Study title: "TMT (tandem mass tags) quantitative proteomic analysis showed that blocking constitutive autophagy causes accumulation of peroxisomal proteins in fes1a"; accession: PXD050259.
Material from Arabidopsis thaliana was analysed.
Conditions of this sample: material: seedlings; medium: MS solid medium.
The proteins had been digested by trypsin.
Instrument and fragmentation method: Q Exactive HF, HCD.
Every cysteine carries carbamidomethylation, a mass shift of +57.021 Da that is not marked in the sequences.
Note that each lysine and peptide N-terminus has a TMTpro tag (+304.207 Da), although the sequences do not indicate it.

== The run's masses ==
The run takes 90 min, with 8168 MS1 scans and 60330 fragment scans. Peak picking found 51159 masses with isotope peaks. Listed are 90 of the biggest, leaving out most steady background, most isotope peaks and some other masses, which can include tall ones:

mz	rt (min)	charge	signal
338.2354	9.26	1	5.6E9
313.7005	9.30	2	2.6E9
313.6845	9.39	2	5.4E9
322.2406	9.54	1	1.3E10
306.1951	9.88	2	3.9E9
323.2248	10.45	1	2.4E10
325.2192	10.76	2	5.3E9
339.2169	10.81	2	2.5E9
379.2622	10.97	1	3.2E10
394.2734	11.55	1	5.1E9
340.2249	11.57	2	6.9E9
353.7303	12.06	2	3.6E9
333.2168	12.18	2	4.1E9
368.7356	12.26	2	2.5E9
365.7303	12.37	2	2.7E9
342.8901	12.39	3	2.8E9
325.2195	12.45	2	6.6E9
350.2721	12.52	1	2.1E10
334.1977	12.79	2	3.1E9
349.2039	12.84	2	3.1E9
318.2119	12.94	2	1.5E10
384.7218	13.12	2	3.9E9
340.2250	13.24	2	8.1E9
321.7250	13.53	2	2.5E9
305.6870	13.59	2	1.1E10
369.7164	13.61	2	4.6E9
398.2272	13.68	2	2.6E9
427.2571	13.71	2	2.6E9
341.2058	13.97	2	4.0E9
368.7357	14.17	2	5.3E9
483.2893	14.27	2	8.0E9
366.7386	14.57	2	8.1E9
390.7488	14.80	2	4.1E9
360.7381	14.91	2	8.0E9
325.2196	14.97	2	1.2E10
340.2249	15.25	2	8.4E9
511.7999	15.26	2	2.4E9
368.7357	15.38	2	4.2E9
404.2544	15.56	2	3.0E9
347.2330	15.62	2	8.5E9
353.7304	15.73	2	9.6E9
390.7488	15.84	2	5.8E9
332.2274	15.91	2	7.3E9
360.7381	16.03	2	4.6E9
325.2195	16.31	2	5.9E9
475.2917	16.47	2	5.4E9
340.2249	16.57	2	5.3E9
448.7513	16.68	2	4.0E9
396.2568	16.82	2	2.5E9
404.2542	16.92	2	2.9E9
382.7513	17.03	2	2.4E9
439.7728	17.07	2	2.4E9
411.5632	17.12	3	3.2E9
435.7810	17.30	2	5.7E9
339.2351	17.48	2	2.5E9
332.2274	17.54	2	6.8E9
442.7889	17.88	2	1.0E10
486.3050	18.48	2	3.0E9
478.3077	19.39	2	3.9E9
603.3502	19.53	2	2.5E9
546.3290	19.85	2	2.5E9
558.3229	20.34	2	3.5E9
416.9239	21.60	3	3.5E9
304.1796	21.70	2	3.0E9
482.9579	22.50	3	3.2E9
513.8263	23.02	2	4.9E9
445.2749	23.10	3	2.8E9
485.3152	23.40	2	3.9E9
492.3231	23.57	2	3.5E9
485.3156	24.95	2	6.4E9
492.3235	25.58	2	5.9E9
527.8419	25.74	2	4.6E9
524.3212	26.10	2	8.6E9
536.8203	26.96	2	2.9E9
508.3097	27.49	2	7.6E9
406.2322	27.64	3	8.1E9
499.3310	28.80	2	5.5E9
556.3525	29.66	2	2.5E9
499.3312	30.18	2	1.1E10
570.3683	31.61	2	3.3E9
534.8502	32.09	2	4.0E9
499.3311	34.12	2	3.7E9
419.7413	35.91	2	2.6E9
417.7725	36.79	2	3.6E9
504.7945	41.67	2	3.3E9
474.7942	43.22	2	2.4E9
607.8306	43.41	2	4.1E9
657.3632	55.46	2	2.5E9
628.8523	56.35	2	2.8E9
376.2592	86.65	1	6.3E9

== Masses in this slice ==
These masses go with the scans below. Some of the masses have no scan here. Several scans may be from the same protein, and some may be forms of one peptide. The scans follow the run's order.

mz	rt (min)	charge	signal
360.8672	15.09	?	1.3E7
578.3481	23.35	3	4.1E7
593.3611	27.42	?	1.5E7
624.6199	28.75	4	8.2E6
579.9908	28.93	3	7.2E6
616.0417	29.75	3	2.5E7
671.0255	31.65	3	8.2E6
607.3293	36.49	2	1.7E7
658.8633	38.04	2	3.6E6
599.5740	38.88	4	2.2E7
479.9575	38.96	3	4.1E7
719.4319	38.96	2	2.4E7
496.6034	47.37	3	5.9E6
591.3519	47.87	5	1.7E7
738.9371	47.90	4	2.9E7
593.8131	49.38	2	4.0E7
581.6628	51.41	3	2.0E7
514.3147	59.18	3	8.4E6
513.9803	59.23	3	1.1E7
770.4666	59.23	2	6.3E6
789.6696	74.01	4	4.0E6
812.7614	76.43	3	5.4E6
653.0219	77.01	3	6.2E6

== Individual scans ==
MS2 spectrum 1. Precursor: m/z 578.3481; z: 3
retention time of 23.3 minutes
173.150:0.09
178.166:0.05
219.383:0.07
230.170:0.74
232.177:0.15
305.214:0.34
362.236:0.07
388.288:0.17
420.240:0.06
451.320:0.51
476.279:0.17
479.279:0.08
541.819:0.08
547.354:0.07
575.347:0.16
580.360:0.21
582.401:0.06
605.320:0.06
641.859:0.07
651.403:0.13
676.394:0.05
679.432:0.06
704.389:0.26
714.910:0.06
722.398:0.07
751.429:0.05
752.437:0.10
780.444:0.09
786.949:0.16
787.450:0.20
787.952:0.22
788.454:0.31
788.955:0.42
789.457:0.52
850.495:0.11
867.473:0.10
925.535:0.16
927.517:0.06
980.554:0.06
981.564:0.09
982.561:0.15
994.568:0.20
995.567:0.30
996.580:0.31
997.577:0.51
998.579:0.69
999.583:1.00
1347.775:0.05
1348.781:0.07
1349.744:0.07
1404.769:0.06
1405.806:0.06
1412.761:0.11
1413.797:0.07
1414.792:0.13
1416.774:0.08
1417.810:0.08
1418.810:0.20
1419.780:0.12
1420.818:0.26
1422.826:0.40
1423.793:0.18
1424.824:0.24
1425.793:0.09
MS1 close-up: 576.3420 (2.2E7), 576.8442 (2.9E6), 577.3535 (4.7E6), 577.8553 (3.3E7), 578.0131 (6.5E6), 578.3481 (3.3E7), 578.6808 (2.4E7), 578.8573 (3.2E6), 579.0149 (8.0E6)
Sequence: KESEAEK, tentative, 60%; alternatively DTKEAEK, doubtful, 30%
More than one sequence is compatible with the scan.
From: Ran-binding protein 1 homolog a (RANBP1A, Q9LMK7), if the peptide is right
Assignments under the best match: 305.214 is tag ion; 451.320 is y1; 541.819 is b4 2+; 580.360 is y2; 641.859 is b6 2+; 651.403 is y3; 780.444 is y4; 867.473 is y5

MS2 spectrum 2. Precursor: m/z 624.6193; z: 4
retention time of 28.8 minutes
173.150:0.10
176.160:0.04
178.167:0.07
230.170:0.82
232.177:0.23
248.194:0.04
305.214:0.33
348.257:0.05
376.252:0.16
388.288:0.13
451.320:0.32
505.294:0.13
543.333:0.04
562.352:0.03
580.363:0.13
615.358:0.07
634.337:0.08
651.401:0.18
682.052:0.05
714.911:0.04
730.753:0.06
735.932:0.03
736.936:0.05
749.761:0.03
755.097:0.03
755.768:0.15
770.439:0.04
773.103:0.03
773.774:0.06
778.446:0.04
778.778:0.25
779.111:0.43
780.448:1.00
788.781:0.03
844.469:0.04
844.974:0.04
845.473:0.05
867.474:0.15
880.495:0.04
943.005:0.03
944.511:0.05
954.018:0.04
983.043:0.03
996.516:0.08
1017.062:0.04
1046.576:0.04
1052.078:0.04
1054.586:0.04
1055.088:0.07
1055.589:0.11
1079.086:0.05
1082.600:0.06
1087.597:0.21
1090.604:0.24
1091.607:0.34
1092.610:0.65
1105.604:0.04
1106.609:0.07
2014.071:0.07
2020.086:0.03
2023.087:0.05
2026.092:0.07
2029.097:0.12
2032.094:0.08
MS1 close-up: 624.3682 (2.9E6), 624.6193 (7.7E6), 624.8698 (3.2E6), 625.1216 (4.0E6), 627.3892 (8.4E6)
Sequence: AEEKKESEAEK selected as M+1, confident, 99%
From: Ran-binding protein 1 homolog a (RANBP1A, Q9LMK7)
Assignments: 305.214 is tag ion; 348.257 is a1; 376.252 is b1; 451.320 is y1; 505.294 is b2; 543.333 is b6 3+; 562.352 is y2-H2O; 580.363 is y2; 615.358 is b8 3+; 634.337 is b3; 651.401 is y3; 682.052 is b10 3+; 714.911 is y7 2+; 780.448 is y4; 867.474 is y5; 996.516 is y6

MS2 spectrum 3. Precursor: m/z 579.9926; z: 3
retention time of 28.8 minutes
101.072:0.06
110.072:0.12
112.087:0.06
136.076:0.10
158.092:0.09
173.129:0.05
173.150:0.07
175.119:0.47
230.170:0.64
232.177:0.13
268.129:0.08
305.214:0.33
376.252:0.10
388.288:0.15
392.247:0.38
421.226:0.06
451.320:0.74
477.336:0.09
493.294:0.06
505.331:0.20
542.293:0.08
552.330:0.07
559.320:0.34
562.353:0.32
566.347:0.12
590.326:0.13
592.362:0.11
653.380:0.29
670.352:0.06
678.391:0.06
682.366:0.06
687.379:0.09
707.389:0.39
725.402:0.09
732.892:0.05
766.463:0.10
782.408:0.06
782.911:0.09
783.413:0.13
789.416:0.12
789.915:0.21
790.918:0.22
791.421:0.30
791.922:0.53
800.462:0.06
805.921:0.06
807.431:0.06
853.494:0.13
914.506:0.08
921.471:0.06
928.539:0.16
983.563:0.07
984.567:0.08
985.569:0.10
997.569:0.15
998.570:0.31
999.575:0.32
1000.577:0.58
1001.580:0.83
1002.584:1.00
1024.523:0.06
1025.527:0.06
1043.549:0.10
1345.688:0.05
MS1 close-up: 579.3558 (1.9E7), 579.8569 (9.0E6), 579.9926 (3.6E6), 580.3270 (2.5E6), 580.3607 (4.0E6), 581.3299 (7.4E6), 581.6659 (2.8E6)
Sequence: AYRENLQPSTVR, confident, 99%
From: 6-phosphofructo-2-kinase/fructose-2,6-bisphosphatase (FKFBP, Q9MB58)
Assignments: 101.072 is imm(Q); 112.087 is imm(R-NH3); 136.076 is imm(Y); 158.092 is y1-NH3; 175.119 is y1; 305.214 is tag ion; 376.252 is b1; 542.293 is y5-NH3; 559.320 is y5; 590.326 is b7 2+; 670.352 is y6-NH3; 678.391 is b3-NH3; 682.366 is b9 2+; 687.379 is y6; 732.892 is b10 2+; 800.462 is y7; 807.431 is b4-NH3; 914.506 is y8; 921.471 is b5-NH3; 1043.549 is y9; 1345.688 is y11-NH3

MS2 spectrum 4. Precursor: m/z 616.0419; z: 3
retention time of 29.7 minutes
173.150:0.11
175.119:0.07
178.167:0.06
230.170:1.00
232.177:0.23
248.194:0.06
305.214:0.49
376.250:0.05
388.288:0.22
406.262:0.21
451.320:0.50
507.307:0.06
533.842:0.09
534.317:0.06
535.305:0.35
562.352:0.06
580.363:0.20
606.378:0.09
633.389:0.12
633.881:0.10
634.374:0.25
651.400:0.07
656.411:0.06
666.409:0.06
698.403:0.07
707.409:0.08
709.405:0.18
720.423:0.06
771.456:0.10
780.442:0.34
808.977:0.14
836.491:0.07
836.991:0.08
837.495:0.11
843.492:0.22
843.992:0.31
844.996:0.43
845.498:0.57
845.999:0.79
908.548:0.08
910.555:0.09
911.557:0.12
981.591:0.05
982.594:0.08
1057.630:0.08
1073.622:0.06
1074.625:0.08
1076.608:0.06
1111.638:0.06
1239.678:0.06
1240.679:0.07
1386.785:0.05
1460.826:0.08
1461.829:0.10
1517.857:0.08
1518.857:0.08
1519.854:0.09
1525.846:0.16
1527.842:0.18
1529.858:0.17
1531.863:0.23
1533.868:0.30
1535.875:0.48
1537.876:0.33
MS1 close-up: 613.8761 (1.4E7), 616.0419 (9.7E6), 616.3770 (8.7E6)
Sequence: TEVKAEEK, confident, 99%
From: Ran-binding protein 1 homolog a (RANBP1A, Q9LMK7)
Assignments: 305.214 is tag ion; 406.262 is b1; 451.320 is y1; 507.307 is a2; 533.842 is b4 2+; 535.305 is b2; 562.352 is y2-H2O; 580.363 is y2; 606.378 is a3; 633.389 is KAE internal; 633.881 is b6 2+; 634.374 is b3; 656.411 is y6 2+; 698.403 is b7 2+; 709.405 is y3; 780.442 is y4

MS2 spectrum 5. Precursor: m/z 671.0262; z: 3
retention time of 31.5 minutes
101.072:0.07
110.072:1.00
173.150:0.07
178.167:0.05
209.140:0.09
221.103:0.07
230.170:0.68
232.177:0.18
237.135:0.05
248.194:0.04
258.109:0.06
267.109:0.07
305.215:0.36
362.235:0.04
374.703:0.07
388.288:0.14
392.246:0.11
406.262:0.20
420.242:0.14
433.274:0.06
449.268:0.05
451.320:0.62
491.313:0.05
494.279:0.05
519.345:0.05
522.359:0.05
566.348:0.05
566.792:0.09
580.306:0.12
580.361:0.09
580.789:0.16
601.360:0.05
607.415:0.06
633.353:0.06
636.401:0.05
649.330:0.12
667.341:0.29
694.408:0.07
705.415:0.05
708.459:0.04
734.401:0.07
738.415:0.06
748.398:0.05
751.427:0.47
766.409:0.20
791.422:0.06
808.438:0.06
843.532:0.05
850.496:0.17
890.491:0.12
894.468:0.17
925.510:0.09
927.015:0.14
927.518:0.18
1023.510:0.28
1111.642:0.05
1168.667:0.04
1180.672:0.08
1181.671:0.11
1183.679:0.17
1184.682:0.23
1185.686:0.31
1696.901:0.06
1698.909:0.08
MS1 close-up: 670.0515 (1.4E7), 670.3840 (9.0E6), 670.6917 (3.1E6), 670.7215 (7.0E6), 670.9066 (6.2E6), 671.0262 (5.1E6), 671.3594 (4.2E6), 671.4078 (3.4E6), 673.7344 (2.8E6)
Sequence: SGMSVQEHVGNEK selected as M+1, confident, 99%
From: Ran-binding protein 1 homolog a (RANBP1A, Q9LMK7)
Assignments: 101.072 is imm(Q); 110.072 is imm(H); 209.140 is HV-CO internal; 237.135 is HV internal; 258.109 is QE internal; 267.109 is EH internal; 305.215 is tag ion; 392.246 is b1; 449.268 is b2; 451.320 is y1; 494.279 is y6 2+; 580.306 is b3; 580.361 is y2; 580.789 is b8 2+; 649.330 is b4-H2O; 667.341 is b4; 694.408 is y3; 734.401 is y4-NH3; 738.415 is a5; 748.398 is b5-H2O; 751.427 is y4; 766.409 is b5; 850.496 is y5; 894.468 is b6; 1023.510 is b7

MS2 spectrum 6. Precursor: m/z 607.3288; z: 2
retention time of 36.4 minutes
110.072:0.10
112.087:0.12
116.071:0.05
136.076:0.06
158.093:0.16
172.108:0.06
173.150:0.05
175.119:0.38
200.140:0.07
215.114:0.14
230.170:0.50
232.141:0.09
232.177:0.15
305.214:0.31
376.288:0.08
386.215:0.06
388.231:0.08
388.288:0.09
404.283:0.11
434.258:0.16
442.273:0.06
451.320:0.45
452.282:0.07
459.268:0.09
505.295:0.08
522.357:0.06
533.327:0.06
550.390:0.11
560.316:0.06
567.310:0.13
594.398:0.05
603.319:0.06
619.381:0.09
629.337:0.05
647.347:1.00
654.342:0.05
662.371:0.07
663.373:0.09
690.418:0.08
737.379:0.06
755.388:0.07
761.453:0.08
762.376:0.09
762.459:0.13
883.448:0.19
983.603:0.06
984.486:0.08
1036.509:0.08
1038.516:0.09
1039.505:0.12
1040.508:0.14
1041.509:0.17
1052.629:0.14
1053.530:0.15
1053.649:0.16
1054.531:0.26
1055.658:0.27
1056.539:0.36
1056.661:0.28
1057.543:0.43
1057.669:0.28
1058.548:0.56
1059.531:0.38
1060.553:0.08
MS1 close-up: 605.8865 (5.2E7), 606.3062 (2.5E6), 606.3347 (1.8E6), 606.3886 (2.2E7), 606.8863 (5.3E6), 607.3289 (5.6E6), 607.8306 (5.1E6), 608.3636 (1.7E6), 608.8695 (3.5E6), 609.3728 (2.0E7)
Sequence: FDSTAGVGR, confident, 99%
From: Cell division control protein 48 homolog E (CDC48E, Q9LZF6)
Assignments: 112.087 is imm(R-NH3); 158.093 is y1-NH3; 175.119 is y1; 215.114 is y2-NH3; 232.141 is y2; 305.214 is tag ion; 388.231 is y4; 452.282 is b1; 459.268 is y5; 560.316 is y6; 567.310 is b2; 629.337 is y7-H2O; 647.347 is y7; 654.342 is b3; 737.379 is b4-H2O; 755.388 is b4; 762.376 is y8; 883.448 is b6

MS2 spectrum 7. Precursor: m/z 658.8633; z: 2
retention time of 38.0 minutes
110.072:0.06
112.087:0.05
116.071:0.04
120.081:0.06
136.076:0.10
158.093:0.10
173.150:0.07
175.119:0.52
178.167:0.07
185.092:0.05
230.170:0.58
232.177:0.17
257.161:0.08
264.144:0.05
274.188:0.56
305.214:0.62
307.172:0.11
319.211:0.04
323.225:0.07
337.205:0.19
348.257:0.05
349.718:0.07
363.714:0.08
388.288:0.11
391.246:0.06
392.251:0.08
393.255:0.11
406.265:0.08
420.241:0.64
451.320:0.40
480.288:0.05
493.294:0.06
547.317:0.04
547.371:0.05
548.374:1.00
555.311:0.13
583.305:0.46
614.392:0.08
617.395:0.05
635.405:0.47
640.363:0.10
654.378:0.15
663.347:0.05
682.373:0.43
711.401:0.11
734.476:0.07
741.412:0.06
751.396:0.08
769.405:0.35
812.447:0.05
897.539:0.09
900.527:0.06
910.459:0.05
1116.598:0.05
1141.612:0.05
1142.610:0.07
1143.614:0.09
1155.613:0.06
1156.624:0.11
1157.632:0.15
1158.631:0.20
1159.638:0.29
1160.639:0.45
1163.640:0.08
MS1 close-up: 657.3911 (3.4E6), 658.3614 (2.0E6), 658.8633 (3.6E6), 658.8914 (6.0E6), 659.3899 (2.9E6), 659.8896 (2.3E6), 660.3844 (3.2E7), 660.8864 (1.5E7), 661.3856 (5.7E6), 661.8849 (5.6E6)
Sequence: TSFATTEVR selected as M+1, confident, 99%
From: 187-kDa microtubule-associated protein AIR9 (AIR9, F4IIU4)
Assignments: 112.087 is imm(R-NH3); 120.081 is imm(F); 158.093 is y1-NH3; 175.119 is y1; 257.161 is y2-NH3; 274.188 is y2; 305.214 is tag ion; 406.265 is b1; 493.294 is b2; 640.363 is b3; 711.401 is b4; 812.447 is b5; 910.459 is y8; 1141.612 is b8; 1142.610 is b8 13C; 1143.614 is b8 13C2

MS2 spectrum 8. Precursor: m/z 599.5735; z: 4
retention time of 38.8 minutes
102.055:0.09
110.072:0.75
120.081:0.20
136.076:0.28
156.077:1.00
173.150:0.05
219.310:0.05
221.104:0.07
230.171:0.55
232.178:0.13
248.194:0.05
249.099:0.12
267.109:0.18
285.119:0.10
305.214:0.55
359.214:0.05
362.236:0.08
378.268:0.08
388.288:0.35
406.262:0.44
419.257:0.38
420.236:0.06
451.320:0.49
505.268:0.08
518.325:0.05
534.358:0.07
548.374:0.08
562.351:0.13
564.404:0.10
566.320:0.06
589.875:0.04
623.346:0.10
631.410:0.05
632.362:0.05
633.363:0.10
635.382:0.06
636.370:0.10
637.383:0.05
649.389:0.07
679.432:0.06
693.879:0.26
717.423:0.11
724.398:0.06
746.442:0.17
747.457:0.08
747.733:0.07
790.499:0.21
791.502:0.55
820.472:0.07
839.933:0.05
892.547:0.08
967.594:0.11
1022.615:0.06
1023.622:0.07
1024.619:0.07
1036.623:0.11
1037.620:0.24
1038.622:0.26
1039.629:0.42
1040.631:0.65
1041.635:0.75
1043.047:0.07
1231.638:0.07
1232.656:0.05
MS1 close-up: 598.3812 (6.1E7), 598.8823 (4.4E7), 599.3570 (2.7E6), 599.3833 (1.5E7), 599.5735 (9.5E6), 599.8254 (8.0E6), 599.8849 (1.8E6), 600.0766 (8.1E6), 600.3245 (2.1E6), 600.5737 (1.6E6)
Sequence: NFGTKDDYEKEH, confident, 99%
From: Transmembrane protein (At4g00585, Q8VZT9)
Assignments: 102.055 is imm(E); 110.072 is imm(H); 120.081 is imm(F); 136.076 is imm(Y); 156.077 is y1; 267.109 is y2-H2O; 285.119 is y2; 305.214 is tag ion; 359.214 is y3 2+; 419.257 is b1; 505.268 is y5 2+; 623.346 is b3; 636.370 is b6 2+; 693.879 is b7 2+; 717.423 is y3; 724.398 is b4; 839.933 is b9 2+

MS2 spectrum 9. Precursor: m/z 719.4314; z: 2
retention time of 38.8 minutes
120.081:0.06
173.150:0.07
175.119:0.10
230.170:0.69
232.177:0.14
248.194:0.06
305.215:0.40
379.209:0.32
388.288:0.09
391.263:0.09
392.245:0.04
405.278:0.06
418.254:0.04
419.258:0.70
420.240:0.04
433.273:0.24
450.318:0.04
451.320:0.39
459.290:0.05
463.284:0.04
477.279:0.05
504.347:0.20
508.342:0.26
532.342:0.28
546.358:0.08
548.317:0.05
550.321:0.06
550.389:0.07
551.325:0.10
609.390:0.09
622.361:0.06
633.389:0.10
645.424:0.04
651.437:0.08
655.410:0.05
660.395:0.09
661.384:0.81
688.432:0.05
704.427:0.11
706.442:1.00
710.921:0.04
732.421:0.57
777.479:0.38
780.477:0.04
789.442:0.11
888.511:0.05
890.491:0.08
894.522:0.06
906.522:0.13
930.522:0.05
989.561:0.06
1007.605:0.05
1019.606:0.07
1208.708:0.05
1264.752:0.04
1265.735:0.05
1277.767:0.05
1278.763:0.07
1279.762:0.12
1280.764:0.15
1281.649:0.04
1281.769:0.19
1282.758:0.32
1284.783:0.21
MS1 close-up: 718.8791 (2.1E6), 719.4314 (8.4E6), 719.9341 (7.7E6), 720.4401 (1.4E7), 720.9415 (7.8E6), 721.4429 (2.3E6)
Sequence: NIEAPTGK, confident, 99%
From: Probable cysteine protease RD21B (RD21B, Q9FMH8)
Assignments: 305.215 is tag ion; 391.263 is a1; 419.258 is b1; 451.320 is y1; 504.347 is a2; 508.342 is y2; 532.342 is b2; 609.390 is y3; 633.389 is a3; 661.384 is b3; 688.432 is y4-H2O; 704.427 is a4; 706.442 is y4; 710.921 is prec-NH3 2+; 732.421 is b4; 777.479 is y5; 888.511 is y6-H2O; 906.522 is y6; 930.522 is b6; 1019.606 is y7

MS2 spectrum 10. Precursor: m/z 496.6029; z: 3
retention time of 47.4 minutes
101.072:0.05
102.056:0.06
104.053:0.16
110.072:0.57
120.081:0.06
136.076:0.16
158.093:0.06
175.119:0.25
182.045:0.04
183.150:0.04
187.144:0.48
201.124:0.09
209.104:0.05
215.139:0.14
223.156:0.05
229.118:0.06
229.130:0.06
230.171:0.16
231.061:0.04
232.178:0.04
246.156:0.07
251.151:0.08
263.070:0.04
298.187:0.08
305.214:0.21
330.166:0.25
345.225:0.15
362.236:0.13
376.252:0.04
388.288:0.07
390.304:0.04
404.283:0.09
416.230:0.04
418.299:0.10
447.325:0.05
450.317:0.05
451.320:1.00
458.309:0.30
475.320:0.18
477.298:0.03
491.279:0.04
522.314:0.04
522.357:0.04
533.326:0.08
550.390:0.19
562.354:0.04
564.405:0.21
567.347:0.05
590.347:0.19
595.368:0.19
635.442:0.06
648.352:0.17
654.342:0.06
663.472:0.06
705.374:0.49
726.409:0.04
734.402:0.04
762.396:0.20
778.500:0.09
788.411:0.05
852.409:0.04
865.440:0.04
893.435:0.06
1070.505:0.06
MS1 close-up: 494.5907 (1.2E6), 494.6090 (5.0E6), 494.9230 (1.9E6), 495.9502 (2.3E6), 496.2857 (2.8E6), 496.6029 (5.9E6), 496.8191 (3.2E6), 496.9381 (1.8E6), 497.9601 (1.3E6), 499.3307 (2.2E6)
Sequence: LDDNMHLVAR, confident, 99%
From: Eukaryotic translation initiation factor 3 subunit D (TIF3D1, P56820)
Assignments: 104.053 is imm(M); 110.072 is imm(H); 158.093 is y1-NH3; 175.119 is y1; 229.130 is y2-NH3; 246.156 is y2; 298.187 is y5 2+; 305.214 is tag ion; 345.225 is y3; 390.304 is a1; 418.299 is b1; 458.309 is y4; 533.326 is b2; 595.368 is y5; 648.352 is b3; 726.409 is y6; 734.402 is a4; 762.396 is b4; 865.440 is a5; 893.435 is b5; 1070.505 is y9

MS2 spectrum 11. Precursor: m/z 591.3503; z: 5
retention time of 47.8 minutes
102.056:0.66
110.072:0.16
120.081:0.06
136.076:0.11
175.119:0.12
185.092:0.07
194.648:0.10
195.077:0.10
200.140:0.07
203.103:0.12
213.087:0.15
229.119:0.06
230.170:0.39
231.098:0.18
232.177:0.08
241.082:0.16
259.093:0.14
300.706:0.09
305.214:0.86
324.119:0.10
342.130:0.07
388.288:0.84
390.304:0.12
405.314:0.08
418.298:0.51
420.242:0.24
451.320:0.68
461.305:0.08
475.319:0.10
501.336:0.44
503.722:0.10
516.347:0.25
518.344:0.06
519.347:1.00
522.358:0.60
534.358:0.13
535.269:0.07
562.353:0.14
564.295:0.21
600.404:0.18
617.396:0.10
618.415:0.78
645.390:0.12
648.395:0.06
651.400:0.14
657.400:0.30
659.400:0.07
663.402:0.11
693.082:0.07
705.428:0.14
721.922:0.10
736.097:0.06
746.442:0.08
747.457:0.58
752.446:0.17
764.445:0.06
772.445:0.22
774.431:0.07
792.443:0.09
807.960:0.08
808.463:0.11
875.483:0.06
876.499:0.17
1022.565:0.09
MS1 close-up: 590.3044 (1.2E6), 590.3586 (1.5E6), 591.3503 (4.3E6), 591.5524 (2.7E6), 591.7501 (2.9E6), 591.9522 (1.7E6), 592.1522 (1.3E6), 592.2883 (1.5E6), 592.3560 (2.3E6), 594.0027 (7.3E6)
Sequence: LTVEETKTEEKTEAK, confident, 99%
From: Ran-binding protein 1 homolog a (RANBP1A, Q9LMK7)
Assignments: 102.056 is imm(E); 203.103 is ET-CO internal; 213.087 is ET-H2O internal; 229.119 is VE internal; 231.098 is ET internal; 241.082 is EE-H2O internal; 259.093 is EE internal; 305.214 is tag ion; 390.304 is a1; 418.298 is b1; 451.320 is y1; 501.336 is b2-H2O; 516.347 is TK-H2O internal; 519.347 is b2; 522.358 is y2; 534.358 is TK internal; 562.353 is EK internal; 600.404 is b3-H2O; 618.415 is b3; 645.390 is ETK-H2O internal; 648.395 is y6-H2O 2+; 651.400 is y3; 657.400 is y6 2+; 659.400 is y9 3+; 663.402 is ETK internal; 693.082 is y10 3+; 705.428 is b7 2+; 721.922 is y7 2+; 736.097 is y11 3+; 747.457 is b4; 752.446 is y4; 764.445 is ETKT internal; 772.445 is y8 2+; 792.443 is EETK internal; 876.499 is b5

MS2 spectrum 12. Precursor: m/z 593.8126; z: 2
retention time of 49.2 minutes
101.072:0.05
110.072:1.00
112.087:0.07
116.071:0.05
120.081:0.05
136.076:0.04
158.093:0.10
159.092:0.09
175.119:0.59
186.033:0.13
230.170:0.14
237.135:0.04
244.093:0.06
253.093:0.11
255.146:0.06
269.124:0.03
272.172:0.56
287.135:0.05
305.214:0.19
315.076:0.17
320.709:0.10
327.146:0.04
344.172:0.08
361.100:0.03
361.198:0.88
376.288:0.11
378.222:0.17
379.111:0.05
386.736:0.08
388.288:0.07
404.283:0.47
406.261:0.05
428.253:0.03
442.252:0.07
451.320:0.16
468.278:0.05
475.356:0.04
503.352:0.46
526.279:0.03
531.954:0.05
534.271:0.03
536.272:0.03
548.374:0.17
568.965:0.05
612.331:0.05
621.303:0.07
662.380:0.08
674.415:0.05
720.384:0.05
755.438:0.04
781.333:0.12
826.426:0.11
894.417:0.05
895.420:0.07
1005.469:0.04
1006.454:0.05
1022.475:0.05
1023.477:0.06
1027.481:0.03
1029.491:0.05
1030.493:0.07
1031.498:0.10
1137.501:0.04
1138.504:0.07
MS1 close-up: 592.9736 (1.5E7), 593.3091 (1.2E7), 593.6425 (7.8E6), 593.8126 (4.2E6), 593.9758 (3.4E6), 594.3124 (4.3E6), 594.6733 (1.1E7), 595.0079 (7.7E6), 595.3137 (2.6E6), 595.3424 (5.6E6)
Sequence: YSGVDWR, fairly confident, 90%
From: Eukaryotic translation initiation factor 3 subunit D (TIF3D1, P56820)
Assignments: 112.087 is imm(R-NH3); 136.076 is imm(Y); 158.093 is y1-NH3; 159.092 is imm(W); 175.119 is y1; 305.214 is tag ion; 344.172 is y2-NH3; 361.198 is y2; 468.278 is b1; 612.331 is b3; 826.426 is b5

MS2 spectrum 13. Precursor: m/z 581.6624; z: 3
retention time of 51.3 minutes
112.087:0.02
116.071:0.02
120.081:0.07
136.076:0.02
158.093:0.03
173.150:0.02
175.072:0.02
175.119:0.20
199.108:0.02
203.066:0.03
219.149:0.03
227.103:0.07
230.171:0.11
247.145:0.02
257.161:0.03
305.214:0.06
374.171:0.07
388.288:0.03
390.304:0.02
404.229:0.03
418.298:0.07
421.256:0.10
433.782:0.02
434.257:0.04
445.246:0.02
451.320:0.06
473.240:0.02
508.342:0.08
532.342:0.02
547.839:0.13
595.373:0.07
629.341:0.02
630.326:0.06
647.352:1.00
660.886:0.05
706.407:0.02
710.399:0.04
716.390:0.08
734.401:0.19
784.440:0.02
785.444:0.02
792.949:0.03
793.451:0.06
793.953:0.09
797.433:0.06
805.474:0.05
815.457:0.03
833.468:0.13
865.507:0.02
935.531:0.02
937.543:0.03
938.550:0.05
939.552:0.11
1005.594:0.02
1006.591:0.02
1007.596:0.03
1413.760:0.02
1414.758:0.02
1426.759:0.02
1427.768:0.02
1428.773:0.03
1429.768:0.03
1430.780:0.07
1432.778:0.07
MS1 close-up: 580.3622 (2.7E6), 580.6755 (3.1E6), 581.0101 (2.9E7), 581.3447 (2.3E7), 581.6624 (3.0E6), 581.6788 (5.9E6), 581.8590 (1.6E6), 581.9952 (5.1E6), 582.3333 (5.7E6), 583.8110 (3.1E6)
Sequence: IGGDSVISDSGK, confident, 99%
From: 6-phosphofructo-2-kinase/fructose-2,6-bisphosphatase (FKFBP, Q9MB58)
Assignments: 305.214 is tag ion; 390.304 is a1; 418.298 is b1; 451.320 is y1; 508.342 is y2; 532.342 is b3; 595.373 is y3; 706.407 is a5; 710.399 is y4; 716.390 is b5-H2O; 734.401 is b5; 797.433 is y5; 805.474 is a6; 815.457 is b6-H2O; 833.468 is b6

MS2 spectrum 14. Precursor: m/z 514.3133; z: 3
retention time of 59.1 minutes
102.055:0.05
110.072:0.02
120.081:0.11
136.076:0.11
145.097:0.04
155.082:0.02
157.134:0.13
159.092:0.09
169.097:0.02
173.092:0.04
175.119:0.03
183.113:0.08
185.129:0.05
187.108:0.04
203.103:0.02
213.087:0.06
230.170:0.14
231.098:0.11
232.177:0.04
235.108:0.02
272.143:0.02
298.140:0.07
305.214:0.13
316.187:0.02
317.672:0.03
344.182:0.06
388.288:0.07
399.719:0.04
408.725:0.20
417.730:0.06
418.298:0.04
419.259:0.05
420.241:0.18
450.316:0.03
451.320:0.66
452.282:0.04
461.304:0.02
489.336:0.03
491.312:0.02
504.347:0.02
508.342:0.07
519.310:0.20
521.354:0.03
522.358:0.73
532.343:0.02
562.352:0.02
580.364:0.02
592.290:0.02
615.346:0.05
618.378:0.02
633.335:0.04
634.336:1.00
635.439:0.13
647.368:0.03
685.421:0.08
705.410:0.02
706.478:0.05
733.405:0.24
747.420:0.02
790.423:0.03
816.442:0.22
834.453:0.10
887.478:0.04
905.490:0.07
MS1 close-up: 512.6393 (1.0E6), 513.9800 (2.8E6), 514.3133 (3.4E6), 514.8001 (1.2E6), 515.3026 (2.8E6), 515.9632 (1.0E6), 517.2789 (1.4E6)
Sequence: DVDVTALAK selected as M+1, confident, 99%
From: Cell division control protein 48 homolog E (CDC48E, Q9LZF6)
Assignments: 145.097 is TA-CO internal; 155.082 is TA-H2O internal; 157.134 is AL-CO internal; 173.092 is TA internal; 185.129 is AL internal; 305.214 is tag ion; 420.241 is b1; 451.320 is y1; 491.312 is a2; 504.347 is y2-H2O; 519.310 is b2; 522.358 is y2; 634.336 is b3; 635.439 is y3; 705.410 is a4; 706.478 is y4; 733.405 is b4; 816.442 is b5-H2O; 834.453 is b5; 887.478 is b6-H2O; 905.490 is b6

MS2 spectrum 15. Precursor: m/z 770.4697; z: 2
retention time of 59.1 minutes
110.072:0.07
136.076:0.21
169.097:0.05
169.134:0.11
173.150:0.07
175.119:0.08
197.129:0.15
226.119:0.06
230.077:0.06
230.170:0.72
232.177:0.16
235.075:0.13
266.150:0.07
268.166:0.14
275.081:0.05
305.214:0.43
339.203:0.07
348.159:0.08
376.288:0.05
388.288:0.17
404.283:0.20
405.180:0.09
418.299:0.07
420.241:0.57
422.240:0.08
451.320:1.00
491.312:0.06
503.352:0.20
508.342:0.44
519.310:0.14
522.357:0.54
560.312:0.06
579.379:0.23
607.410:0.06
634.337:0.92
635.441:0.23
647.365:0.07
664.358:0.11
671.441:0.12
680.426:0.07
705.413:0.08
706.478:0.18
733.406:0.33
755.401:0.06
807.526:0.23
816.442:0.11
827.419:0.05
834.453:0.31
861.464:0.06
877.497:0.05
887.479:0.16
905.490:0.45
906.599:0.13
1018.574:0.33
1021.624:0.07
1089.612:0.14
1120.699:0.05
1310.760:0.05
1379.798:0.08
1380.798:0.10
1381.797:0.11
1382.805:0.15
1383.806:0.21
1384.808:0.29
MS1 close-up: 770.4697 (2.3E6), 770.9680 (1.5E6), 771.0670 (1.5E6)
Sequence: DVDVTALAK, confident, 99%
From: Cell division control protein 48 homolog E (CDC48E, Q9LZF6)
Assignments: 305.214 is tag ion; 420.241 is b1; 451.320 is y1; 491.312 is a2; 519.310 is b2; 522.357 is y2; 634.337 is b3; 635.441 is y3; 705.413 is a4; 706.478 is y4; 733.406 is b4; 807.526 is y5; 816.442 is b5-H2O; 834.453 is b5; 877.497 is a6; 887.479 is b6-H2O; 905.490 is b6; 906.599 is y6; 1018.574 is b7; 1021.624 is y7; 1089.612 is b8; 1120.699 is y8

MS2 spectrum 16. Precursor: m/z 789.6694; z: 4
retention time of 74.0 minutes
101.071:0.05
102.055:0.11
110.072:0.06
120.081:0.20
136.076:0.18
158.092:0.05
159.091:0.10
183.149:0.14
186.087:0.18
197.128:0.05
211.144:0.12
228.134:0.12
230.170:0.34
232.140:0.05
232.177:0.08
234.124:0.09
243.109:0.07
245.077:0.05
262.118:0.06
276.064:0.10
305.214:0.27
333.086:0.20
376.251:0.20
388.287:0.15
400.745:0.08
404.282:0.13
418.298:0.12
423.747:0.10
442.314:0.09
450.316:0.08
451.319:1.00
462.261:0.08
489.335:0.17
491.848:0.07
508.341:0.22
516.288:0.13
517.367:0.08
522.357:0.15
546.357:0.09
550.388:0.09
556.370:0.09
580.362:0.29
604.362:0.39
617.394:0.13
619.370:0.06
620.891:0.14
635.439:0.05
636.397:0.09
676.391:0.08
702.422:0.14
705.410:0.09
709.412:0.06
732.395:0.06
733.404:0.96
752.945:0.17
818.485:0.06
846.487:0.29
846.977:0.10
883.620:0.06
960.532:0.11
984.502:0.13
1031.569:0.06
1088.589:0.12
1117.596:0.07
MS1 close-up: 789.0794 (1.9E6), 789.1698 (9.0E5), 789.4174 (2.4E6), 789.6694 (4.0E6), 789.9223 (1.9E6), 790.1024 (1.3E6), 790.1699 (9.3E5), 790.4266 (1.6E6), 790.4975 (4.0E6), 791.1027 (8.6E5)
Sequence: ALDEINAGVCDGMTYEEVKK selected as M+1, confident, 99%
From: 6-phosphofructo-2-kinase/fructose-2,6-bisphosphatase (FKFBP, Q9MB58)
Assignments: 102.055 is imm(E); 136.076 is imm(Y); 158.092 is NA-CO internal; 186.087 is NA internal; 228.134 is IN internal; 243.109 is NAG internal; 245.077 is DE internal; 276.064 is CD internal; 305.214 is tag ion; 333.086 is CDG internal; 376.251 is b1; 442.314 is y2 2+; 451.319 is y1; 489.335 is b2; 491.848 is y3 2+; 556.370 is y4 2+; 604.362 is b3; 620.891 is y5 2+; 702.422 is y6 2+; 705.410 is a4; 733.404 is b4; 752.945 is y7 2+; 846.487 is b5; 846.977 is y9 2+; 883.620 is y2; 960.532 is b6; 984.502 is y11 2+; 1031.569 is b7; 1088.589 is b8

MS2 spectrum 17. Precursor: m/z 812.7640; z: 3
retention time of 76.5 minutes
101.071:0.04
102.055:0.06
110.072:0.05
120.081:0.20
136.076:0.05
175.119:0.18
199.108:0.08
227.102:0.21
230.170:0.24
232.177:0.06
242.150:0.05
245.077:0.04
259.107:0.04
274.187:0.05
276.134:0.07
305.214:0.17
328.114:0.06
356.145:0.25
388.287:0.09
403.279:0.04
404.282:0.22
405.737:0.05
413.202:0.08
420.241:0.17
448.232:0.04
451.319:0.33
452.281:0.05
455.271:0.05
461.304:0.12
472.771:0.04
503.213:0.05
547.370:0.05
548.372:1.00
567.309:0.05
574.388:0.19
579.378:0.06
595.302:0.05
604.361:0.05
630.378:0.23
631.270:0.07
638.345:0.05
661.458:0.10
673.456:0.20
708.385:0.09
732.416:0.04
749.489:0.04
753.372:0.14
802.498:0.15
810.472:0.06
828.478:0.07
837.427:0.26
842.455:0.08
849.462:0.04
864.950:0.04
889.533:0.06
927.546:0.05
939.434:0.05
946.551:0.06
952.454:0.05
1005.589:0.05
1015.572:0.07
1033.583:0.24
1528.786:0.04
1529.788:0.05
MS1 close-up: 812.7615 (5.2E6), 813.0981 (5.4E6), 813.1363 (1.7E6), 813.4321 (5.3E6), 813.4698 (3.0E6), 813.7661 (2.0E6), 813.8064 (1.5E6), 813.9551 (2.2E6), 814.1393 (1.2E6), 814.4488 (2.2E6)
Sequence: DFADGELKDELFCIR, confident, 99%
From: Ran-binding protein 1 homolog a (RANBP1A, Q9LMK7)
Assignments: 102.055 is imm(E); 120.081 is imm(F); 175.119 is y1; 305.214 is tag ion; 420.241 is b1; 448.232 is y3; 567.309 is b2; 595.302 is y4; 638.345 is b3; 708.385 is y5; 753.372 is b4; 837.427 is y6; 842.455 is y11 2+; 864.950 is b10 2+; 939.434 is b6; 952.454 is y7

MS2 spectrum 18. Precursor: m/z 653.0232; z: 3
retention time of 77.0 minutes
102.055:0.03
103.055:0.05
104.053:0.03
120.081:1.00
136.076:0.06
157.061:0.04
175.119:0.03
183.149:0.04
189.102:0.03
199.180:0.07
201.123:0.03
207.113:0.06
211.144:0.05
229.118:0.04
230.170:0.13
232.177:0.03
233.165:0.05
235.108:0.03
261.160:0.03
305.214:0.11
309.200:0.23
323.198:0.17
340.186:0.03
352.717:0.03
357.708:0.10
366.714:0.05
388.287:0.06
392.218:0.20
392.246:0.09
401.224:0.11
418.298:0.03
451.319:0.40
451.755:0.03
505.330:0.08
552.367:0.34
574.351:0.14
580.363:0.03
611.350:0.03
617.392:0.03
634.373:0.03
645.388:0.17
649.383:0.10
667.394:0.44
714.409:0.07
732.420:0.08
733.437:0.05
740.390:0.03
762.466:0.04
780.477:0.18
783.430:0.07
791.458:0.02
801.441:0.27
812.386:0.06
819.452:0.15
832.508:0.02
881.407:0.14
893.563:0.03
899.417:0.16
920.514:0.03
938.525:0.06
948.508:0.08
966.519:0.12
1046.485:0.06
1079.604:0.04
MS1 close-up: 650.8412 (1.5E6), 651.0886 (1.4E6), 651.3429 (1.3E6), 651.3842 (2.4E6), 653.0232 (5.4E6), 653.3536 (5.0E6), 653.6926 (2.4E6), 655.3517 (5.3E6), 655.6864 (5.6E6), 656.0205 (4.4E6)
Sequence: SLS(+79.97)ASSFLIDTK, confident, 99%
From: 6-phosphofructo-2-kinase/fructose-2,6-bisphosphatase (FKFBP, Q9MB58)
Assignments: 120.081 is imm(F); 201.123 is ID-CO internal; 207.113 is SF-CO internal; 229.118 is ID internal; 233.165 is FL-CO internal; 235.108 is SF internal; 261.160 is FL internal; 305.214 is tag ion; 392.246 is b1; 451.319 is y1; 505.330 is b2; 552.367 is y2; 574.351 is b3-H3PO4; 645.388 is b4-H3PO4; 649.383 is y3-H2O; 667.394 is y3; 732.420 is b5-H3PO4; 762.466 is y4-H2O; 780.477 is y4; 812.386 is b5-H2O; 819.452 is b6-H3PO4; 893.563 is y5; 899.417 is b6-H2O; 966.519 is b7-H3PO4; 1046.485 is b7-H2O; 1079.604 is b8-H3PO4

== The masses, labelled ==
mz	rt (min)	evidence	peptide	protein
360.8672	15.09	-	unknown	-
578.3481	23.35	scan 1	KESEAEK (uncertain)	RANBP1A, if the peptide is right
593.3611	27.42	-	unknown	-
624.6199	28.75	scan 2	AEEKKESEAEK selected as M+1	RANBP1A
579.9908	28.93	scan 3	AYRENLQPSTVR	FKFBP
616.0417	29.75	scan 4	TEVKAEEK	RANBP1A
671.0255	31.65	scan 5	SGMSVQEHVGNEK selected as M+1	RANBP1A
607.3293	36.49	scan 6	FDSTAGVGR	CDC48E
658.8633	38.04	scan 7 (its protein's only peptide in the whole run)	TSFATTEVR selected as M+1	AIR9 (rests on one peptide)
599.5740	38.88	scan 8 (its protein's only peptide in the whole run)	NFGTKDDYEKEH	Transmembrane protein (Q8VZT9) (rests on one peptide)
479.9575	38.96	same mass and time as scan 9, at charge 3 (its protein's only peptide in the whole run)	NIEAPTGK	RD21B (rests on one peptide)
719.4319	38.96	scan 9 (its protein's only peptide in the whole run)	NIEAPTGK	RD21B (rests on one peptide)
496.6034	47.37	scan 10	LDDNMHLVAR	TIF3D1
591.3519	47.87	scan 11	LTVEETKTEEKTEAK	RANBP1A
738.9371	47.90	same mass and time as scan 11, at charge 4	LTVEETKTEEKTEAK	RANBP1A
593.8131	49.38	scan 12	YSGVDWR	TIF3D1
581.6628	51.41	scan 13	IGGDSVISDSGK	FKFBP
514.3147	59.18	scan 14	DVDVTALAK selected as M+1	CDC48E
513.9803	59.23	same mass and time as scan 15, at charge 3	DVDVTALAK	CDC48E
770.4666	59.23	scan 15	DVDVTALAK	CDC48E
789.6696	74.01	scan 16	ALDEINAGVCDGMTYEEVKK selected as M+1	FKFBP
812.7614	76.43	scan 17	DFADGELKDELFCIR	RANBP1A
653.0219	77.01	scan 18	SLS(+79.97)ASSFLIDTK	FKFBP

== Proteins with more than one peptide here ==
- Scans 2, 4, 5, 11 and 17: 5 peptides of Ran-binding protein 1 homolog a (RANBP1A, Q9LMK7). These scans cover residues 105-117, 125-139, 179-193 and 200-214 of its 228 residues. Scan 1 may belong here too.
- Scans 3, 13, 16 and 18: 4 peptides of 6-phosphofructo-2-kinase/fructose-2,6-bisphosphatase (FKFBP, Q9MB58). These scans cover residues 150-161, 301-312, 569-580 and 627-646 of its 744 residues.
- Scans 6, 14 and 15: 2 peptides of Cell division control protein 48 homolog E (CDC48E, Q9LZF6). These scans cover residues 672-680 and 778-786 of its 810 residues.
- Scans 10 and 12: 2 peptides of Eukaryotic translation initiation factor 3 subunit D (TIF3D1, P56820). These scans cover residues 386-395 and 423-429 of its 591 residues.